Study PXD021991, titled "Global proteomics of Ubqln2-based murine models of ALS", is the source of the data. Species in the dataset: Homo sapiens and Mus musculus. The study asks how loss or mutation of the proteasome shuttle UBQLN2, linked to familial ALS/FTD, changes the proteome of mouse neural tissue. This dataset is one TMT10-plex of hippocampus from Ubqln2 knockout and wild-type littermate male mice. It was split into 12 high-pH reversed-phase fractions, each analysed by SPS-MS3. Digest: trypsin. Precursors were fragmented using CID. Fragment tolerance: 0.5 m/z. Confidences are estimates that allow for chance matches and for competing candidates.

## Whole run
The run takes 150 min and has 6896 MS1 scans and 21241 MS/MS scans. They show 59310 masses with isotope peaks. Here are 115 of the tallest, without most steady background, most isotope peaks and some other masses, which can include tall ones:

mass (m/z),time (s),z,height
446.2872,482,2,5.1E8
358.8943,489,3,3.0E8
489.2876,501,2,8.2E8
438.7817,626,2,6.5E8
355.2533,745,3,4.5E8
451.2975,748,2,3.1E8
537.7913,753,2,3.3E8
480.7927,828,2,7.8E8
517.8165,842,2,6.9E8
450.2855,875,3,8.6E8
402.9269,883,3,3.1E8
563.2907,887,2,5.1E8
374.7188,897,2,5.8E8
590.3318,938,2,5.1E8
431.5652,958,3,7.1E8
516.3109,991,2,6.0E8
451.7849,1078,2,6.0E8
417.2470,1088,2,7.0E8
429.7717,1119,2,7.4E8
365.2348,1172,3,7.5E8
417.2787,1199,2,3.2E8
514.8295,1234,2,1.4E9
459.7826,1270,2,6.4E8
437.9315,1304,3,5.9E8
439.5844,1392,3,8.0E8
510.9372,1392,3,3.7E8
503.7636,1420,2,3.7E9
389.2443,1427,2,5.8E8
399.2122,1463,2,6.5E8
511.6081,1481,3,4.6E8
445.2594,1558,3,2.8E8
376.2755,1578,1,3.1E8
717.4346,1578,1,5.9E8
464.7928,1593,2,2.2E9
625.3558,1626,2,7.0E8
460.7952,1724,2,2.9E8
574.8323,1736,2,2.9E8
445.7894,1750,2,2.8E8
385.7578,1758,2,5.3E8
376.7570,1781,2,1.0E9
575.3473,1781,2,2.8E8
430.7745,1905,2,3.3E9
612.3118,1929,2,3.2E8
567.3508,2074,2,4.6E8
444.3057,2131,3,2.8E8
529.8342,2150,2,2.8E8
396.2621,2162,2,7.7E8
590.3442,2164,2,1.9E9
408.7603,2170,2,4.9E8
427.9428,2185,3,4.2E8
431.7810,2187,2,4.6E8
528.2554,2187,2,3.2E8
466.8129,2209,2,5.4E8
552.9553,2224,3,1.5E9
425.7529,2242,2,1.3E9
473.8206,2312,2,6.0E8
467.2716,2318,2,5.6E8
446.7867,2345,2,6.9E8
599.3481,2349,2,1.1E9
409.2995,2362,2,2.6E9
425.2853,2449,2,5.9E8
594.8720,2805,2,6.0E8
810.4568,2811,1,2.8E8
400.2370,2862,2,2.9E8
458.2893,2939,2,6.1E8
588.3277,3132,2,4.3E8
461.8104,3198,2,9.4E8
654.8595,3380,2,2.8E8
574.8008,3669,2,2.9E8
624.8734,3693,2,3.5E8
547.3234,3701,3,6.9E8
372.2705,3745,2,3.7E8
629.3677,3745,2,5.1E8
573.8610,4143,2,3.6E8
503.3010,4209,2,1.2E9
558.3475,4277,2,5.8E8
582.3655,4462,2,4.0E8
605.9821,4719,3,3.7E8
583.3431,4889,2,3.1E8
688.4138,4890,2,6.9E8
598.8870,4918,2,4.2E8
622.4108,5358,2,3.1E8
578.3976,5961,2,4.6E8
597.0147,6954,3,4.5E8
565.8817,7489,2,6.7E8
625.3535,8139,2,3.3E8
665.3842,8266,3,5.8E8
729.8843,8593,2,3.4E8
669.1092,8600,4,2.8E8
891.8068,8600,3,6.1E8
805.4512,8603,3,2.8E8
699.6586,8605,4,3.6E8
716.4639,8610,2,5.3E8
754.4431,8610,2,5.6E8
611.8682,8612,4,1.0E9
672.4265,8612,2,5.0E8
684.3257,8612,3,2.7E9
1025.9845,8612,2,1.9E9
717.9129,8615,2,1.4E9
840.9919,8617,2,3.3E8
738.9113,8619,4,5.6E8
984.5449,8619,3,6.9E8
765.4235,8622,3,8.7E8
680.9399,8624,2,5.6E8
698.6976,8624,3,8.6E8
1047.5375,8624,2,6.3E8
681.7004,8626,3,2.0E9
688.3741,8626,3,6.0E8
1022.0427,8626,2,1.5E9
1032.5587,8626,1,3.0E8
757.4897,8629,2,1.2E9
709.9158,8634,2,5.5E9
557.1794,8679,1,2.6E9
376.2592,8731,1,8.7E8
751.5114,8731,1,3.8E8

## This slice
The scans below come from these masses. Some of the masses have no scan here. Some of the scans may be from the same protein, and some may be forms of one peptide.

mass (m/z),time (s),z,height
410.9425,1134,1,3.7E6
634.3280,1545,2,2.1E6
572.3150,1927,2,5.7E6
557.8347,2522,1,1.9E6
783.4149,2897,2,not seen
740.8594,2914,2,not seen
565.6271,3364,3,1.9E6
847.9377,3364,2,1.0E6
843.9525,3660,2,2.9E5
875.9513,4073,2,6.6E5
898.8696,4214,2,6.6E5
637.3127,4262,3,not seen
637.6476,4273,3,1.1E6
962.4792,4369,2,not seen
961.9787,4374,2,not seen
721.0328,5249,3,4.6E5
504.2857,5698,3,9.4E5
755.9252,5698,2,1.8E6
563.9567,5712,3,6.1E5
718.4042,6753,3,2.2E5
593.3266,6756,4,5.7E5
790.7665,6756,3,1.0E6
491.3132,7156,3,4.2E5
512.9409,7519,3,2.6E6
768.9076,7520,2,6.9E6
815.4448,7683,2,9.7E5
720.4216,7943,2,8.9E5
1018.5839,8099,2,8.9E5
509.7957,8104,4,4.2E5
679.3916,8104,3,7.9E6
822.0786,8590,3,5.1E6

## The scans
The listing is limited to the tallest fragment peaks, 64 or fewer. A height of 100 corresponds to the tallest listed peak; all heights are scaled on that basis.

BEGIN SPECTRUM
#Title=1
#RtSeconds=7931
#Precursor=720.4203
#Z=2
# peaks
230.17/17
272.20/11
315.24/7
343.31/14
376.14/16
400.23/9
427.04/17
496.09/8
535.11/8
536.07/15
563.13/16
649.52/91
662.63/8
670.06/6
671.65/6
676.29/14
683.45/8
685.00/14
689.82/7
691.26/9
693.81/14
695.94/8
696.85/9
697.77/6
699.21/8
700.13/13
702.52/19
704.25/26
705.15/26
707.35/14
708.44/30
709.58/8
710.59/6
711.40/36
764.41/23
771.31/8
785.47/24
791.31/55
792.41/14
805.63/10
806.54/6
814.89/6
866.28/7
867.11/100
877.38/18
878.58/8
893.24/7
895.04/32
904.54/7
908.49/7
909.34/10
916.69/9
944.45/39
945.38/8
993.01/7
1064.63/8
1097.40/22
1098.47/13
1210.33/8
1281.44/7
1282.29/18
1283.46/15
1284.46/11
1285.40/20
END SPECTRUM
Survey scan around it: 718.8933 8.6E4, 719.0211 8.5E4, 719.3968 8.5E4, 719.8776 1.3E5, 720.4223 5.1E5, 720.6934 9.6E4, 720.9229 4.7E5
Fragment ions: y1 at 376.14, y2 at 536.07, y3 at 649.52, y4 at 764.41, y5 at 877.38, y7 at 1097.40, b1 at 343.31, b2 at 400.23, b3 at 563.13, b4 at 676.29, b5 at 791.31, b6 at 904.54, b7 at 1064.63, a1 at 315.24, a3 at 535.11, precursor-H2O^2+ at 711.40, b5 isotope at 792.41, y7 isotope at 1098.47
Peptide: (tmt)-LGYLDLC(cam)K(tmt) (confident, 99%)

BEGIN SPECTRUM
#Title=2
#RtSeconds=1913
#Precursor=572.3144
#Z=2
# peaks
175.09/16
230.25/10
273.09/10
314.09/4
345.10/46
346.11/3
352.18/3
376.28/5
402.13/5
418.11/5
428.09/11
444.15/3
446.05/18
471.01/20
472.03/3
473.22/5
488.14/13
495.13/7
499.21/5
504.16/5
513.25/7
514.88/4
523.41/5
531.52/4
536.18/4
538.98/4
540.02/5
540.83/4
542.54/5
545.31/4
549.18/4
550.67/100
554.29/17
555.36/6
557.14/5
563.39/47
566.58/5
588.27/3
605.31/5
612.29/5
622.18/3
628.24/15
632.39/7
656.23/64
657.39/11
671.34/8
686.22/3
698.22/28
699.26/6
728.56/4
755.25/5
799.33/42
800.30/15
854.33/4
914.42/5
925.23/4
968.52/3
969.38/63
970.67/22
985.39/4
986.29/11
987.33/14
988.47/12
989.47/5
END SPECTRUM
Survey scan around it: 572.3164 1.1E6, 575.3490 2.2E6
Fragment ions: y1 at 175.09, y4 at 488.14, y6 at 698.22, y7 at 799.33, b1 at 345.10, b2 at 446.05, b4 at 656.23, b6 at 854.33, b7 at 969.38, y2-NH3 at 273.09, b2-H2O at 428.09, a2 at 418.11, a4 at 628.24, precursor-H2O^2+ at 563.39, b4 isotope at 657.39, y6 isotope at 699.26, y7 isotope at 800.30
Peptide: (tmt)-DTPIPTDR (probable, 95%)

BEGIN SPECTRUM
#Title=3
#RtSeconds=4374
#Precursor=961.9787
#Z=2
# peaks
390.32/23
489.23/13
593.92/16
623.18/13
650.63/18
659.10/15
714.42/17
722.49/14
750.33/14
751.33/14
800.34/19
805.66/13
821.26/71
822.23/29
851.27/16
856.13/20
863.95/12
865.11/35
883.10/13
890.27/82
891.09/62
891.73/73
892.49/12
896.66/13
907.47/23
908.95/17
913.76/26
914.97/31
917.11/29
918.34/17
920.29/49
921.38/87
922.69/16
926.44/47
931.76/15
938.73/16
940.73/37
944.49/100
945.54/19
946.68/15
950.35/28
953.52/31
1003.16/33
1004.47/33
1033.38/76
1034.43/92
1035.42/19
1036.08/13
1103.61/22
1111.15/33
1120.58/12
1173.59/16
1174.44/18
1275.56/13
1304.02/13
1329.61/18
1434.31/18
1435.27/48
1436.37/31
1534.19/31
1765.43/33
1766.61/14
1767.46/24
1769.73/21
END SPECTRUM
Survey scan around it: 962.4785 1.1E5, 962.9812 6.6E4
Fragment ions: y8 at 890.27, b2 at 489.23, b4 at 750.33, b5 at 821.26, b6 at 920.29, b7 at 1033.38, b10 at 1329.61, b5 isotope at 822.23
Peptide: (tmt)-C(cam)VC(cam)TAVIPAQSTC(cam)AR (confident, 99%)

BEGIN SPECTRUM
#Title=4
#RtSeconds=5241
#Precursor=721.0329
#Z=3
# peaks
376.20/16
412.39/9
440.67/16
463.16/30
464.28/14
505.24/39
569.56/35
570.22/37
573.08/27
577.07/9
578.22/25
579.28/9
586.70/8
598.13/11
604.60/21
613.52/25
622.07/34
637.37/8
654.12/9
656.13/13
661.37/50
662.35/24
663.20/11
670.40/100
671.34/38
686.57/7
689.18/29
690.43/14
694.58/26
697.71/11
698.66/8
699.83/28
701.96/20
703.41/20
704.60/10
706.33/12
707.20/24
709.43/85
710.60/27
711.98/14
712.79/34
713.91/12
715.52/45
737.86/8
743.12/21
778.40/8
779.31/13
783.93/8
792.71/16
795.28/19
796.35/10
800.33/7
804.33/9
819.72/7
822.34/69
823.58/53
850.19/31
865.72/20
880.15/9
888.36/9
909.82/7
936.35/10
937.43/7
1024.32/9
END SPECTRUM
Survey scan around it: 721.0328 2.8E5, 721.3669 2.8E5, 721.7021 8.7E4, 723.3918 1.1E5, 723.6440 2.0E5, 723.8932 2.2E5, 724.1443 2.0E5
Fragment ions: y1 at 376.20, y2 at 463.16, y3 at 578.22, y5 at 822.34, y6 at 936.35, y12^2+ at 795.28, b6^2+ at 440.67, b7^2+ at 505.24, b8^2+ at 570.22, b10^2+ at 670.40, b12^2+ at 792.71, b13^2+ at 850.19, y5-H2O at 804.33, b10-H2O^2+ at 661.37, y3 isotope at 579.28, y6 isotope at 937.43
Peptide: (tmt)-EVN(deam)GIHEESNPFDSK(tmt) (probable, 95%)

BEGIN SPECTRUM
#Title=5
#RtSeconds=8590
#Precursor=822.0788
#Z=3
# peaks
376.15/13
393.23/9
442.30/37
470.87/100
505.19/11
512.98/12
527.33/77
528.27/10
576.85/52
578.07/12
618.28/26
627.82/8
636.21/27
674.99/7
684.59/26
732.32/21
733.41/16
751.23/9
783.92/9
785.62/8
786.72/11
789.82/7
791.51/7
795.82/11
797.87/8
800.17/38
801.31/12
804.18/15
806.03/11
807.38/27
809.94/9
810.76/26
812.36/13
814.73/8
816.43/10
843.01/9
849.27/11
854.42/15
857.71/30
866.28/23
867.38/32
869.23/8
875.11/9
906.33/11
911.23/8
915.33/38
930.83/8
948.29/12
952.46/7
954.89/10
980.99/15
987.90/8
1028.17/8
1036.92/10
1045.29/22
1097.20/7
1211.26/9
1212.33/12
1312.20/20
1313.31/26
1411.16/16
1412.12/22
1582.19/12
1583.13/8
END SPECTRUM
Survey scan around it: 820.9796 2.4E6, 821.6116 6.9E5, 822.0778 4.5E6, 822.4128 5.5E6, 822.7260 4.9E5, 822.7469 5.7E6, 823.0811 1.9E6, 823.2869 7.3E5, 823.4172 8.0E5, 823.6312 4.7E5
Fragment ions: no ion series assigned
Peptide: no reliable match

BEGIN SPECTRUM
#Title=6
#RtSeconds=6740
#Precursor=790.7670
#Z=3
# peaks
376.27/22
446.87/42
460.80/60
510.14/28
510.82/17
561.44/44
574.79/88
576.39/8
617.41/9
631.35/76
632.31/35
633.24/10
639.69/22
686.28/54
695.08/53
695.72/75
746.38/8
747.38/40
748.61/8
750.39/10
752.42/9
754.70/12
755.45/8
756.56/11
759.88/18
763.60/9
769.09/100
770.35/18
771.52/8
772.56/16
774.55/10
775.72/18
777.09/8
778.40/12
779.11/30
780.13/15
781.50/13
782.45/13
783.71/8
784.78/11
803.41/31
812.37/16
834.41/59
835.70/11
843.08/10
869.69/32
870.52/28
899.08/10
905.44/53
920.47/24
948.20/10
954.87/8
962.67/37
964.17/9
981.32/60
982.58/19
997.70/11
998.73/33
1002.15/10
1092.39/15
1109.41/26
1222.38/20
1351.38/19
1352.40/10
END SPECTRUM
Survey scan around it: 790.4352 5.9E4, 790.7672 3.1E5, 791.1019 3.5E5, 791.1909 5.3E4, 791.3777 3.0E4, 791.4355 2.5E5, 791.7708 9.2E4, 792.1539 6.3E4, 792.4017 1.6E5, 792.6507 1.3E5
Fragment ions: y1 at 376.27, y3 at 561.44, y5 at 747.38, y6 at 834.41, y7 at 981.32, y8 at 1109.41, y13^2+ at 843.08, b4 at 686.28, b6 at 920.47, b6^2+ at 460.80, b7^2+ at 510.14, b8^2+ at 574.79, b9^2+ at 631.35, b10^2+ at 695.72, b11^2+ at 769.09, b12^2+ at 812.37, b13^2+ at 869.69, b14^2+ at 905.44, b15^2+ at 962.67, b11-H2O^2+ at 759.88, b12-H2O^2+ at 803.41, precursor-H2O^3+ at 784.78
Peptide: (tmt)-QLTNPHVELQFSDANAK(tmt) (confident, 98%)

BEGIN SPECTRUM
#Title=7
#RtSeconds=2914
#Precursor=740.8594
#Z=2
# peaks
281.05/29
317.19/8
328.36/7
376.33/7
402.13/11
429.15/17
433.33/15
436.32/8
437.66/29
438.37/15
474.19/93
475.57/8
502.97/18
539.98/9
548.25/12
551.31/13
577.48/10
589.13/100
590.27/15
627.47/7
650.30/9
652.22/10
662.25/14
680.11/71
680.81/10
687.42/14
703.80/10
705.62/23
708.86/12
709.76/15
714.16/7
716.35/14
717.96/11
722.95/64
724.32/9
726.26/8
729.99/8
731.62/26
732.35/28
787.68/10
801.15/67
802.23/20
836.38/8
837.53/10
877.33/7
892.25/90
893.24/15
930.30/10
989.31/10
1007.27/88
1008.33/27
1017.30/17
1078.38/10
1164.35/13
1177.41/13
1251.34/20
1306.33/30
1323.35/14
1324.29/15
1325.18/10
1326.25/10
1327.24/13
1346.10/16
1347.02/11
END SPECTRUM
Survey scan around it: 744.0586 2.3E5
Fragment ions: y4 at 474.19, y5 at 589.13, y7 at 801.15, y8 at 930.30, y9 at 1017.30, y10 at 1164.35, b4 at 680.11, b6 at 892.25, b7 at 1007.27, b8 at 1078.38, b9 at 1177.41, b10 at 1306.33, b4-H2O at 662.25, b7-H2O at 989.31, a4 at 652.22, precursor-H2O^2+ at 731.62, y5 isotope at 590.27, y7 isotope at 802.23, b6 isotope at 893.24, b7 isotope at 1008.33
Peptide: (tmt)-SFSEPDDAVER (confident, 99%)

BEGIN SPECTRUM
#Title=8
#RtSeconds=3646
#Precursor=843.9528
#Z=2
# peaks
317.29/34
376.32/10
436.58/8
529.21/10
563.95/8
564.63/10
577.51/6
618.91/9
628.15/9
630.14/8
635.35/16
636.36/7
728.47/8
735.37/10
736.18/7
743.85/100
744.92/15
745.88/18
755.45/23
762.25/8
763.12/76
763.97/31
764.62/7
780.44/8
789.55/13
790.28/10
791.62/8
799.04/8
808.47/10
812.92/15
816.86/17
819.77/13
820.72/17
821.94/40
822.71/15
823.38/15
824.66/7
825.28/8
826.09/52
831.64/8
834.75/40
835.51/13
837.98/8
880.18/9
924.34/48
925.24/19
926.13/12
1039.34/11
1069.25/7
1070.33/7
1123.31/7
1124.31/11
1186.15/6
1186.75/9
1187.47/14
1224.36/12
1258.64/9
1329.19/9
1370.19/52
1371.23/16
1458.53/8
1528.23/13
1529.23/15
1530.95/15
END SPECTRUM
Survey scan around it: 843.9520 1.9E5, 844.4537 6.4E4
Fragment ions: y1 at 376.32, y4 at 635.35, y6 at 823.38, y7 at 924.34, y8 at 1039.34, y9 at 1186.75, b1 at 317.29, b5 at 763.12, b9 at 1123.31, b10 at 1224.36, b4-H2O at 630.14, a5 at 735.37, precursor-H2O^2+ at 834.75, y4 isotope at 636.36, b5 isotope at 763.97, y7 isotope at 925.24
Peptide: (tmt)-SPSFDTSTATSK(tmt) (confident, 99%)

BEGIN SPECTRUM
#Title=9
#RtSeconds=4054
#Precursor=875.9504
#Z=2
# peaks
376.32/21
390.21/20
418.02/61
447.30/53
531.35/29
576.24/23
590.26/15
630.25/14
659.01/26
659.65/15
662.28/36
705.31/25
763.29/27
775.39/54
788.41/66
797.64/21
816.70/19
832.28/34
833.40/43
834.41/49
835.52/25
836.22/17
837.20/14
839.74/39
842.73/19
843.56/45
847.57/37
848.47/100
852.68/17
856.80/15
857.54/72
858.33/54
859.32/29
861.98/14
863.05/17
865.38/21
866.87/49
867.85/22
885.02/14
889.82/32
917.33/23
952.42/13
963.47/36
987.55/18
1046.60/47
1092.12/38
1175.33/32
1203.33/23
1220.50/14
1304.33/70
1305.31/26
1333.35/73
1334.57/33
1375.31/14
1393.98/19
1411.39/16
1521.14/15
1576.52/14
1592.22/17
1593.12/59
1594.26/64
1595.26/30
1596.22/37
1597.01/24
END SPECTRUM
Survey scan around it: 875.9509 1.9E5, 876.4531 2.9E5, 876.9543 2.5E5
Fragment ions: y1 at 376.32, y2 at 447.30, y3 at 576.24, y4 at 705.31, y5 at 834.41, y6 at 963.47, y8 at 1220.50, y9 at 1333.35, b3 at 531.35, b5 at 788.41, b6 at 917.33, b7 at 1046.60, b8 at 1175.33, b9 at 1304.33, a2 at 390.21, b2 or y5^2+ at 418.02, precursor-H2O^2+ at 866.87, y5 isotope at 835.52, b9 isotope at 1305.31
Peptide: (tmt)-GMLQEEEEEAK(tmt) (confident, 99%)

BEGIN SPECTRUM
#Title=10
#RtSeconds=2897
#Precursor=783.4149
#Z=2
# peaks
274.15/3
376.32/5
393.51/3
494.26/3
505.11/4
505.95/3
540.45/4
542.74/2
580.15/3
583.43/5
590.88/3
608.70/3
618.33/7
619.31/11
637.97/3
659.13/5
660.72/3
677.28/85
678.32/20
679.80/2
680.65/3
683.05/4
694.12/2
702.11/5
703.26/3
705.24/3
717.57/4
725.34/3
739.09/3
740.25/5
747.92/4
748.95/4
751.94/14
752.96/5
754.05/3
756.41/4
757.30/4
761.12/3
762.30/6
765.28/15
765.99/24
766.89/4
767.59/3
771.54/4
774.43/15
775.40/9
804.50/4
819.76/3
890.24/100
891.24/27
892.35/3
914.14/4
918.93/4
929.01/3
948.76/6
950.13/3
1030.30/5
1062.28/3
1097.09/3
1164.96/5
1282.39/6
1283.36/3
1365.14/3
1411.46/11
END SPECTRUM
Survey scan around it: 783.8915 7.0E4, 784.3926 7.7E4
Fragment ions: no ion series assigned
Peptide: unknown

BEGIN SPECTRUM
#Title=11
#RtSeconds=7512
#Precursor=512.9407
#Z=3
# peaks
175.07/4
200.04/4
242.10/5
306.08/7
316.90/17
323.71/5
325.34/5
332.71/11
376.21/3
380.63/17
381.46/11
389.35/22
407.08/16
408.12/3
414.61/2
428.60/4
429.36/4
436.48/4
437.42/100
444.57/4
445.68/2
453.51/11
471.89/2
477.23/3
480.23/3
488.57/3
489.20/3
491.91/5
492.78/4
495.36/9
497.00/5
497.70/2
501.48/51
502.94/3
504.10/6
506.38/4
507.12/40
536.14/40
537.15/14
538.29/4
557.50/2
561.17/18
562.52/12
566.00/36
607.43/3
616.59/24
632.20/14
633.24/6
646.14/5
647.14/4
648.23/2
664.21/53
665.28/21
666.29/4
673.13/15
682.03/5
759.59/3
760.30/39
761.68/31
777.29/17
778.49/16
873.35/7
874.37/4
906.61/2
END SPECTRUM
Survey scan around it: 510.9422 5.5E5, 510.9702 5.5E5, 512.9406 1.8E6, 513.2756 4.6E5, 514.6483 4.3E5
Fragment ions: y1 at 175.07, y2 at 306.08, y3 at 407.08, y4 at 536.14, y5 at 664.21, y5^2+ at 332.71, y6 at 777.29, y6^2+ at 389.35, y7^2+ at 453.51, b3 at 561.17, b4 at 632.20, b5 at 760.30, b6 at 873.35, b6^2+ at 437.42, b7^2+ at 501.48, b8^2+ at 566.00, b9^2+ at 616.59, y5-H2O at 646.14, precursor-H2O^3+ at 507.12, y3 isotope at 408.12, y4 isotope at 537.15, b4 isotope at 633.24, y5 isotope at 665.28, b6 isotope at 874.37
Peptide: (tmt)-SLMAQLQETMR (confident, 99%)

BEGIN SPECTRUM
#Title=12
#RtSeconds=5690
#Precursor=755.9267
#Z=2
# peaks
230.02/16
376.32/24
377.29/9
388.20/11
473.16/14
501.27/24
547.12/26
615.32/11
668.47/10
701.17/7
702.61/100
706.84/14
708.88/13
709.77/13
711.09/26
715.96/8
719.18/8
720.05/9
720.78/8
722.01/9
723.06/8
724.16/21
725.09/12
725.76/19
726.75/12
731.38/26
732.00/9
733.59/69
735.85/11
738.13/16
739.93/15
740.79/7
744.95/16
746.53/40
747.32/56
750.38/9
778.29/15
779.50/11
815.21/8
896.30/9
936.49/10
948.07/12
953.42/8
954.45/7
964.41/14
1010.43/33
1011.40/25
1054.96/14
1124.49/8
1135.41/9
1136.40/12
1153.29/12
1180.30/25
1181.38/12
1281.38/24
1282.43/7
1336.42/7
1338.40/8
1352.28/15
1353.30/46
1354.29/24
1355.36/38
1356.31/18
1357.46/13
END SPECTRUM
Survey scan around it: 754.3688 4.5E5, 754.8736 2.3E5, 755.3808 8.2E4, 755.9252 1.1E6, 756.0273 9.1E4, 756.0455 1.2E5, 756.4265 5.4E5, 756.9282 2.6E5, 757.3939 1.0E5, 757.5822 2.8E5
Fragment ions: y1 at 376.32, y3 at 547.12, y4 at 733.59, y5 at 896.30, y6 at 953.42, y7 at 1010.43, b2 at 388.20, b3 at 501.27, b5 at 615.32, b6 at 778.29, b7 at 964.41, b9 at 1135.41, a3 or y2-NH3 at 473.16, y6-NH3 or a7 at 936.49, precursor-H2O^2+ at 747.32, y1 isotope at 377.29, y7 isotope at 1011.40
Peptide: (tmt)-TGLGGYWGNK(tmt) (confident, 99%)

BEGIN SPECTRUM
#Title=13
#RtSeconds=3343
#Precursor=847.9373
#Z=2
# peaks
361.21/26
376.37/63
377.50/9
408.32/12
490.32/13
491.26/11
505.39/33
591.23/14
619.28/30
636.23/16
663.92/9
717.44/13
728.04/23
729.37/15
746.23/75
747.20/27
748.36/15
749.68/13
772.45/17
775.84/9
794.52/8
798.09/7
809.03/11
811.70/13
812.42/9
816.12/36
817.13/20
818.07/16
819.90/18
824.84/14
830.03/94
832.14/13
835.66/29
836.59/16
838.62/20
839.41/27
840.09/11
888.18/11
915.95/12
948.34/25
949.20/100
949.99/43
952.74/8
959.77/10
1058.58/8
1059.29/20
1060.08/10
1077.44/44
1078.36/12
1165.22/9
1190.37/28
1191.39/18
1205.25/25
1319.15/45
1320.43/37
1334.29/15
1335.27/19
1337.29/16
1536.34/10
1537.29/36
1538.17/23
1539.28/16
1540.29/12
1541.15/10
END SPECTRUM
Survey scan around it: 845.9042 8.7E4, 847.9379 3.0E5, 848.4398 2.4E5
Fragment ions: y1 at 376.37, y2 at 505.39, y4 at 746.23, y6 at 948.34, y8 at 1205.25, y9 at 1334.29, b1 at 361.21, b2 at 490.32, b3 at 619.28, b6 at 949.20, b7 at 1077.44, b8 at 1190.37, b5-H2O at 816.12, b7-H2O at 1059.29, a3 at 591.23, y4-NH3 or b4-H2O at 729.37, precursor-H2O^2+ at 838.62, y1 isotope at 377.50, b5-H2O isotope at 817.13, b7 isotope at 1078.36, b8 isotope at 1191.39
Peptide: (tmt)-MEEQSDQLEK(tmt) (confident, 99%)

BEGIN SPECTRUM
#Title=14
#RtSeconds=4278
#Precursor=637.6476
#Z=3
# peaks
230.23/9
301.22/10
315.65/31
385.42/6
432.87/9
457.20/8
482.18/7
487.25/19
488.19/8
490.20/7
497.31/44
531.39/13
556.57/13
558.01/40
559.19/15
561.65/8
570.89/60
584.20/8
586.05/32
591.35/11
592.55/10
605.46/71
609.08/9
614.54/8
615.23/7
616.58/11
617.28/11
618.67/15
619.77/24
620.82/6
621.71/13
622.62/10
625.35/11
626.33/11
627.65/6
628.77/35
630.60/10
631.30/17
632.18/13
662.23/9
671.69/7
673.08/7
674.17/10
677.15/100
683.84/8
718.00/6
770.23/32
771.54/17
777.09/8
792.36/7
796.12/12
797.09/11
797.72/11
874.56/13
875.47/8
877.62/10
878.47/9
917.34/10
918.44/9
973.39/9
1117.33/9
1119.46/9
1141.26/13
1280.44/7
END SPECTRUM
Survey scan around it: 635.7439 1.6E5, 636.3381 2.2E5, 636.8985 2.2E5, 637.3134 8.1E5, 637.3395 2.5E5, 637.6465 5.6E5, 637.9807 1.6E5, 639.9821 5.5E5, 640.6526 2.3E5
Fragment ions: y6 at 558.01, y7 at 673.08, y8 at 770.23, y8^2+ at 385.42, y9 at 917.34, y12 at 1280.44, b3^2+ at 315.65, b5^2+ at 432.87, b6^2+ at 497.31, b7^2+ at 570.89, b8^2+ at 619.77, b9^2+ at 677.15, b7-H2O^2+ at 561.65, y5 or a2 at 487.25, precursor-H2O^3+ at 631.30, y6 isotope at 559.19
Peptide: (tmt)-REDFSEFPDAGASPR via the M+1 peak (confident, 99%)

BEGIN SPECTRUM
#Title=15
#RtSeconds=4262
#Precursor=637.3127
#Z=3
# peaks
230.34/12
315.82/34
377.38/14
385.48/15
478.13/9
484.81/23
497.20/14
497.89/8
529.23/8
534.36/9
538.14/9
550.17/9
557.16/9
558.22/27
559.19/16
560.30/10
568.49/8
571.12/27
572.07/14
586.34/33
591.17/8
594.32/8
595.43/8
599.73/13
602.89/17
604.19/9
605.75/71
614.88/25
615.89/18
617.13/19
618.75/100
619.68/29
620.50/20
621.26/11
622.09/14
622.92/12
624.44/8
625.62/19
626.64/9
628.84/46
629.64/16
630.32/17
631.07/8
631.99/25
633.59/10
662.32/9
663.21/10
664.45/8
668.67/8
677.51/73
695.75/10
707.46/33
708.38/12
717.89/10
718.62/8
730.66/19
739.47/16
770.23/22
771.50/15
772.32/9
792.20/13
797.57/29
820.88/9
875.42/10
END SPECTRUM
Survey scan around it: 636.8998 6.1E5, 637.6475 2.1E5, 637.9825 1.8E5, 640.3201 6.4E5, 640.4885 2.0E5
Fragment ions: y6 at 558.22, y8 at 770.23, b3 at 630.32, b3^2+ at 315.82, b2-H2O or b6^2+ at 497.20
Peptide: (tmt)-REDFSEFPDAGASPR (likely, 75%)

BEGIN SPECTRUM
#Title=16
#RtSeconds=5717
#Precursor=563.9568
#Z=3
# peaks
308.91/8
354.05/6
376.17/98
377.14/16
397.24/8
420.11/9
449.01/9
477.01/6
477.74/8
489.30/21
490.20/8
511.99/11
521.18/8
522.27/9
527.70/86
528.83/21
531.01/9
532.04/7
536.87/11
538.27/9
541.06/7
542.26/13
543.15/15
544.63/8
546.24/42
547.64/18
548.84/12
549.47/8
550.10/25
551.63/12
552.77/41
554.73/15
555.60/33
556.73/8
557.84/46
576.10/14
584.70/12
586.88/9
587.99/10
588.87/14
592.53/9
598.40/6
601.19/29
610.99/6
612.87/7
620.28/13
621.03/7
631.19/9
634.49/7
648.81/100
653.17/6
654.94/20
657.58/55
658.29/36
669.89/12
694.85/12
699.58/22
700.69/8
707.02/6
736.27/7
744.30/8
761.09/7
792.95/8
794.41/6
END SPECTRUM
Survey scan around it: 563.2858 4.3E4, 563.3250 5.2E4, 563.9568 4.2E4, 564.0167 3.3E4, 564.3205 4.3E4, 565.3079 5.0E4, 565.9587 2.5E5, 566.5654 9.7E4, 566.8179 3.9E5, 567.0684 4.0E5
Fragment ions: y1 at 376.17, y2 at 489.30, y4 at 736.27, y7^2+ at 527.70, b5 at 794.41, b6^2+ at 477.74, b8^2+ at 601.19, b9^2+ at 657.58, b9-H2O^2+ at 648.81, y1 isotope at 377.14, y2 isotope at 490.20
Peptide: (tmt)-VFC(cam)ASC(cam)C(cam)SLK(tmt) (confident, 99%)

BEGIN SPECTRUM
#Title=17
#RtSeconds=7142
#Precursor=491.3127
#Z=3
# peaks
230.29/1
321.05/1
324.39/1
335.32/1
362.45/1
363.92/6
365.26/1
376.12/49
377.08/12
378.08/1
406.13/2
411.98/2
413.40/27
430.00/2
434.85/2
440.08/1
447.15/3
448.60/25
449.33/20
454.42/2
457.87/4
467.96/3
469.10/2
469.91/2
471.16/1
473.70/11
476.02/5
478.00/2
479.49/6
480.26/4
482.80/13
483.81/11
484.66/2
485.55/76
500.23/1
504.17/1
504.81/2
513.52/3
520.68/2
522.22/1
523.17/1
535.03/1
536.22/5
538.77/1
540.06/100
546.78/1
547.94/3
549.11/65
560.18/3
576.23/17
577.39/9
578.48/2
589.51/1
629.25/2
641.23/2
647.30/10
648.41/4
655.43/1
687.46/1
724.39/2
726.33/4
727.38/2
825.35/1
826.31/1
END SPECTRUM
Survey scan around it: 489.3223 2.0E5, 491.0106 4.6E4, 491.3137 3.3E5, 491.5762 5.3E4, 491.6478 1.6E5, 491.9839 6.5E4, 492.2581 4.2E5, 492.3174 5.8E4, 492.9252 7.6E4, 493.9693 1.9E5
Fragment ions: y1 at 376.12, y3 at 576.23, y4 at 647.30, y7^2+ at 473.70, b2 at 430.00, b5 at 726.33, b6^2+ at 413.40, b7^2+ at 448.60, b9^2+ at 549.11, b9-H2O^2+ at 540.06, precursor-H2O^3+ at 485.55, y1 isotope at 377.08, y4 isotope at 648.41, b5 isotope at 727.38
Peptide: (tmt)-SIPQAVASLK(tmt) (confident, 99%)

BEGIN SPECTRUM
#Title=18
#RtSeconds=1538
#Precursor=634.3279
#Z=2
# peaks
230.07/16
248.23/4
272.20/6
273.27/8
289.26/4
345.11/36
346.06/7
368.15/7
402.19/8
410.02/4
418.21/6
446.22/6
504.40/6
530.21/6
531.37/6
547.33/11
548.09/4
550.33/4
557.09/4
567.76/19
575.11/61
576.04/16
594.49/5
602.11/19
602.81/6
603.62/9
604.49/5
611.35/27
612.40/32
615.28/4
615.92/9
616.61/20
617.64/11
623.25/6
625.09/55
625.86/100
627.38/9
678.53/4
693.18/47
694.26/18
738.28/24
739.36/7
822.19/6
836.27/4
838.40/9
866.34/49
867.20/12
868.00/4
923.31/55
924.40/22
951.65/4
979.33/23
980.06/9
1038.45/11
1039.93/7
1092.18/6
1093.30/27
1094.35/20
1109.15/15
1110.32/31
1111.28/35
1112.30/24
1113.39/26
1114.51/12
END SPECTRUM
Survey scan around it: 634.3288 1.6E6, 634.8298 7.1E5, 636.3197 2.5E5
Fragment ions: y3 at 402.19, y4 at 530.21, y5 at 693.18, y6 at 822.19, y7 at 923.31, b1 at 345.11, b2 at 446.22, b3 at 575.11, b4 at 738.28, b5 at 866.34, b6 at 979.33, b7 at 1093.30, b3-H2O at 557.09, a2 at 418.21, precursor-H2O^2+ at 625.09, b3 isotope at 576.04, y5 isotope at 694.26, b4 isotope at 739.36, b5 isotope at 867.20, y7 isotope at 924.40, b7 isotope at 1094.35
Peptide: (tmt)-DTEYQLNR (confident, 99%)

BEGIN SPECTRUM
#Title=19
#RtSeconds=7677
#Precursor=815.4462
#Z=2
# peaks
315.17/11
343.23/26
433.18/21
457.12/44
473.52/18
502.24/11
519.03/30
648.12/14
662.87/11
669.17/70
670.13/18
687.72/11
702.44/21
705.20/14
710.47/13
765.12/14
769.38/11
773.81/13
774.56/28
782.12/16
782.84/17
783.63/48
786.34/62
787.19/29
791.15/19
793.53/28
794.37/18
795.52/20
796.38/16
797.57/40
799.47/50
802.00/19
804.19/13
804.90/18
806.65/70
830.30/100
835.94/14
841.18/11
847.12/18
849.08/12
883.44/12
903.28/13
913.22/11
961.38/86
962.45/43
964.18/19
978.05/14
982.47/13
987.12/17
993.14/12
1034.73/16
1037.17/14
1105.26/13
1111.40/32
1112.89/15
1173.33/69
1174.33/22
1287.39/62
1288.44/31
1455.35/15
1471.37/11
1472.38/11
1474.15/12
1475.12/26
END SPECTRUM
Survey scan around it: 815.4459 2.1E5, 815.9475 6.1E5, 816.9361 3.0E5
Fragment ions: y4 at 519.03, y5 at 648.12, y8 at 961.38, y10 at 1173.33, y11 at 1287.39, b1 at 343.23, b2 at 457.12, b4 at 669.17, b5 at 782.12, b6 at 883.44, b7 at 982.47, b8 at 1111.40, b5-NH3 at 765.12, a1 at 315.17, precursor-H2O^2+ at 806.65, b4 isotope at 670.13, y8 isotope at 962.45, y10 isotope at 1174.33, y11 isotope at 1288.44
Peptide: (tmt)-INPDLTVENVMR (confident, 99%)

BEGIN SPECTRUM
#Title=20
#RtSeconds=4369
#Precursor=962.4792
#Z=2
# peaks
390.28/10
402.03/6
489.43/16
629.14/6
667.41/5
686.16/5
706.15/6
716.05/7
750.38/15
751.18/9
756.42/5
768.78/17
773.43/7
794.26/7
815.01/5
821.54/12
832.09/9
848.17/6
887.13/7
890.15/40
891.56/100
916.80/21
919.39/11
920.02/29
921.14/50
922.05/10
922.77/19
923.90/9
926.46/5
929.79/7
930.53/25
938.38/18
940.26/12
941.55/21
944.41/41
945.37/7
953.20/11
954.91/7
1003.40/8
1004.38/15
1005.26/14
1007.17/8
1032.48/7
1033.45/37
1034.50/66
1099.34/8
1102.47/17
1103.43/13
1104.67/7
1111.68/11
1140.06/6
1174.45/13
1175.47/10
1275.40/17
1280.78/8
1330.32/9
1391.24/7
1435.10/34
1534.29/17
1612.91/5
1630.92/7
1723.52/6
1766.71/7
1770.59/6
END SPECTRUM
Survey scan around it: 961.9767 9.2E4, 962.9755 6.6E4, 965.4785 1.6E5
Fragment ions: y8 at 890.15, y9 at 1003.40, y10 at 1102.47, y13 at 1435.10, b1 at 390.28, b2 at 489.43, b4 at 750.38, b5 at 821.54, b7 at 1033.45, precursor-H2O^2+ at 953.20, y10 isotope at 1103.43
Peptide: (tmt)-C(cam)VC(cam)TAVIPAQSTC(cam)AR via the M+1 peak (possible, 45%); alternatively (tmt)-C(cam)VC(cam)TAVIPAQ(deam)STC(cam)AR (unlikely, 25%)
A deamidated peptide is hard to tell from a heavier isotope of the unmodified one.

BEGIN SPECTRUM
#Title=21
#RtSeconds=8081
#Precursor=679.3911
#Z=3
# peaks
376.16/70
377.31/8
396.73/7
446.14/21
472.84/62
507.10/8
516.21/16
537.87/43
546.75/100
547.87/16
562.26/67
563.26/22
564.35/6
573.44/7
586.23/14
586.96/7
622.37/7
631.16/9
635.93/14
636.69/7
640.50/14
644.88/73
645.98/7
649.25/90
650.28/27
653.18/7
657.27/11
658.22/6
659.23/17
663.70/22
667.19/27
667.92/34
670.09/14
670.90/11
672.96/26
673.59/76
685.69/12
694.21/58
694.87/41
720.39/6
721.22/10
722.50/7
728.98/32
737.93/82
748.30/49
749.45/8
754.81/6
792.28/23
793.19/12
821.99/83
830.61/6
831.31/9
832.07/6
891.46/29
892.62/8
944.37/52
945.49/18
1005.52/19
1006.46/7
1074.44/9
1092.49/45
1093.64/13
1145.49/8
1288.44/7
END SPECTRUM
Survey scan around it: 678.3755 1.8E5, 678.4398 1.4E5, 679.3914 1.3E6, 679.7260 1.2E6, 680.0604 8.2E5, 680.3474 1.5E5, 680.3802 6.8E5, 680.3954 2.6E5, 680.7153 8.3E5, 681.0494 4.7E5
Fragment ions: y1 at 376.16, y2 at 562.26, y3 at 649.25, y4 at 748.30, y6 at 944.37, y6^2+ at 472.84, y7^2+ at 516.21, y8 at 1145.49, y8^2+ at 573.44, b5 at 721.22, b6 at 792.28, b6^2+ at 396.73, b7 at 891.46, b7^2+ at 446.14, b8 at 1005.52, b9 at 1092.49, b9^2+ at 546.75, b11^2+ at 644.88, b12^2+ at 694.87, b13^2+ at 737.93, b14^2+ at 831.31, b9-H2O at 1074.44, b9-H2O^2+ at 537.87, b10-H2O^2+ at 586.23, b11-H2O^2+ at 635.93, b13-H2O^2+ at 728.98, b14-H2O^2+ at 821.99, a4 at 622.37, precursor-H2O^3+ at 673.59, y1 isotope at 377.31, y2 isotope at 563.26, y4 isotope at 749.45, b6 isotope at 793.19, b7 isotope at 892.62, y6 isotope at 945.49, b8 isotope at 1006.46, b9 isotope at 1093.64
Peptide: (tmt)-VYGTAAVNSPVVSWK(tmt) (confident, 99%)

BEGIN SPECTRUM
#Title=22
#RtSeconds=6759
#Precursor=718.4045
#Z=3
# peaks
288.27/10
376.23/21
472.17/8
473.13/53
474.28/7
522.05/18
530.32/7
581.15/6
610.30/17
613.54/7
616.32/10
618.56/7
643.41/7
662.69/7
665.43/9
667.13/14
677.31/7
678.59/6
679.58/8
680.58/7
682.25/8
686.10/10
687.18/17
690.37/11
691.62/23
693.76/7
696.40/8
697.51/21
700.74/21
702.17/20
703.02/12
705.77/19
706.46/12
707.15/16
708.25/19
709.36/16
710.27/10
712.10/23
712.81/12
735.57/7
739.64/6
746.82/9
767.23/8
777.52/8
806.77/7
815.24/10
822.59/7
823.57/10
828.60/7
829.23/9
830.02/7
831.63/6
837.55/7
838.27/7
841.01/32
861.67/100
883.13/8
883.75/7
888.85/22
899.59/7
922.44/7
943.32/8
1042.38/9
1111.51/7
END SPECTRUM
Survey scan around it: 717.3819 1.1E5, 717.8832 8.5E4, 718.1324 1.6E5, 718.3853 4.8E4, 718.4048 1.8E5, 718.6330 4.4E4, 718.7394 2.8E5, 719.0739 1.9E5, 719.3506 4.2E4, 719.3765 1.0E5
Fragment ions: y1 at 376.23, y2 at 473.13, y3 at 610.30, y4 at 709.36, y8 at 1111.51, b4 at 616.32, b5 at 687.18, b6 at 815.24, b7 at 943.32, b8 at 1042.38, b8^2+ at 522.05, b14^2+ at 841.01, y2 isotope at 474.28
Peptide: (tmt)-DATVAQQVLSDSVHPK(tmt) (confident, 99%)

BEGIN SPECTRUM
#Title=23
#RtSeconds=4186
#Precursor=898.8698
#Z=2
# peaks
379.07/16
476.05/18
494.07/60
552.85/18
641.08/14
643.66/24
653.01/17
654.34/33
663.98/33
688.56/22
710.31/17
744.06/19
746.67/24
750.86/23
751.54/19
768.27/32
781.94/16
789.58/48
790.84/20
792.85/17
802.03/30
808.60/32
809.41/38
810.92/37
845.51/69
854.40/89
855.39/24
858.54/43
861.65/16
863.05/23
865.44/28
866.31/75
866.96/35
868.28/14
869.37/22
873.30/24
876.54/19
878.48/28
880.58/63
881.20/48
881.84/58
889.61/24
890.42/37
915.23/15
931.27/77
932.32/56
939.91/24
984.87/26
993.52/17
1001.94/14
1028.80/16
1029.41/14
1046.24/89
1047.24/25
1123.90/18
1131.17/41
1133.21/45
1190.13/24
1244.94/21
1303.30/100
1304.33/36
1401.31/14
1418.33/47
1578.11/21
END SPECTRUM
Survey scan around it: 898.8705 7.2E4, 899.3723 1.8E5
Fragment ions: y3 at 379.07, y4 at 494.07, y6 at 663.98, y8 at 866.31, y9 at 1029.41, b2 at 552.85, b3 at 654.34, b4 at 768.27, b5 at 931.27, b6 at 1046.24, b7 at 1133.21, b8 at 1190.13, b9 at 1303.30, b10 at 1418.33, y4-H2O at 476.05, b10-NH3 at 1401.31, precursor-H2O^2+ at 889.61, b5 isotope at 932.32, b6 isotope at 1047.24, b9 isotope at 1304.33
Peptide: (tmt)-C(cam)YTNYDSGLDC(cam)EA (confident, 99%)

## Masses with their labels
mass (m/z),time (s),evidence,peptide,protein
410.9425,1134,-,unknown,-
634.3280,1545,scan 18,(tmt)-DTEYQLNR,Tbck
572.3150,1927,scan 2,(tmt)-DTPIPTDR,Tbck
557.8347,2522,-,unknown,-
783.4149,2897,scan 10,unknown,-
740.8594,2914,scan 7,(tmt)-SFSEPDDAVER,Lmo7
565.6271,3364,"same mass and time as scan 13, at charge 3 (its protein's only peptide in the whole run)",(tmt)-MEEQSDQLEK(tmt),Hip1r (rests on one peptide)
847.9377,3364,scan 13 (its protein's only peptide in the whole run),(tmt)-MEEQSDQLEK(tmt),Hip1r (rests on one peptide)
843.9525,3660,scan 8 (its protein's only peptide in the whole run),(tmt)-SPSFDTSTATSK(tmt),Disp2 (rests on one peptide)
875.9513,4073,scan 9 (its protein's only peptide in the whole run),(tmt)-GMLQEEEEEAK(tmt),Cracd (rests on one peptide)
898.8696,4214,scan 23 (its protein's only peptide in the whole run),(tmt)-C(cam)YTNYDSGLDC(cam)EA,Eef1akmt1 (rests on one peptide)
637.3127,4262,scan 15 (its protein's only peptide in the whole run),(tmt)-REDFSEFPDAGASPR (uncertain),"Camta2, if the peptide is right (rests on one peptide)"
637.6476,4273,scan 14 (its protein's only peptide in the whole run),(tmt)-REDFSEFPDAGASPR via the M+1 peak,Camta2 (rests on one peptide)
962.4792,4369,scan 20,(tmt)-C(cam)VC(cam)TAVIPAQSTC(cam)AR via the M+1 peak (only a guess),"Olfm2, if the peptide is right"
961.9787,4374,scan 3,(tmt)-C(cam)VC(cam)TAVIPAQSTC(cam)AR,Olfm2
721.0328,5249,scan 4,(tmt)-EVN(deam)GIHEESNPFDSK(tmt),Lmo7
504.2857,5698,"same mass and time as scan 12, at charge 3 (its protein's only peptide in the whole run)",(tmt)-TGLGGYWGNK(tmt),Inpp5j (rests on one peptide)
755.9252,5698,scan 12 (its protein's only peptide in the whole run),(tmt)-TGLGGYWGNK(tmt),Inpp5j (rests on one peptide)
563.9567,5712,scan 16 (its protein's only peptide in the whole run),(tmt)-VFC(cam)ASC(cam)C(cam)SLK(tmt),ZFYVE9 (rests on one peptide)
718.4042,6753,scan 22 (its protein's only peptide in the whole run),(tmt)-DATVAQQVLSDSVHPK(tmt),Elmod1 (rests on one peptide)
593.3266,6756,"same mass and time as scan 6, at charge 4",(tmt)-QLTNPHVELQFSDANAK(tmt),Pikfyve
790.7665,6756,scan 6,(tmt)-QLTNPHVELQFSDANAK(tmt),Pikfyve
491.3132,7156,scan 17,(tmt)-SIPQAVASLK(tmt),Pikfyve
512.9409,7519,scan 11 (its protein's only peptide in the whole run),(tmt)-SLMAQLQETMR,Gapvd1 (rests on one peptide)
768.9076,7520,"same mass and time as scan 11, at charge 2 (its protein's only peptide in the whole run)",(tmt)-SLMAQLQETMR,Gapvd1 (rests on one peptide)
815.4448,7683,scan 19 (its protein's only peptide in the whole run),(tmt)-INPDLTVENVMR,Stox2 (rests on one peptide)
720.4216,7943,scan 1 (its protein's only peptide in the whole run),(tmt)-LGYLDLC(cam)K(tmt),Ssh2 (rests on one peptide)
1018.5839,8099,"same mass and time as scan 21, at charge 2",(tmt)-VYGTAAVNSPVVSWK(tmt),Ctnna2
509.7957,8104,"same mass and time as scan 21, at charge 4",(tmt)-VYGTAAVNSPVVSWK(tmt),Ctnna2
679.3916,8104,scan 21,(tmt)-VYGTAAVNSPVVSWK(tmt),Ctnna2
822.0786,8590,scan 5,unknown,-

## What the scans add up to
- Scans 2 and 18: 2 peptides of TBC domain-containing protein kinase-like protein (Tbck, Q8BM85). These scans cover residues 434-441 and 496-503 of its 893 residues.
- Scans 4 and 7: 2 peptides of LIM domain only 7 (Lmo7, A0AAQ4VMW3). These scans cover residues 486-496 and 1163-1177 of its 1713 residues.
- Scans 6 and 17: 2 peptides of 1-phosphatidylinositol 3-phosphate 5-kinase (Pikfyve, Q9Z1T6). These scans cover residues 945-954 and 1802-1818 of its 2097 residues.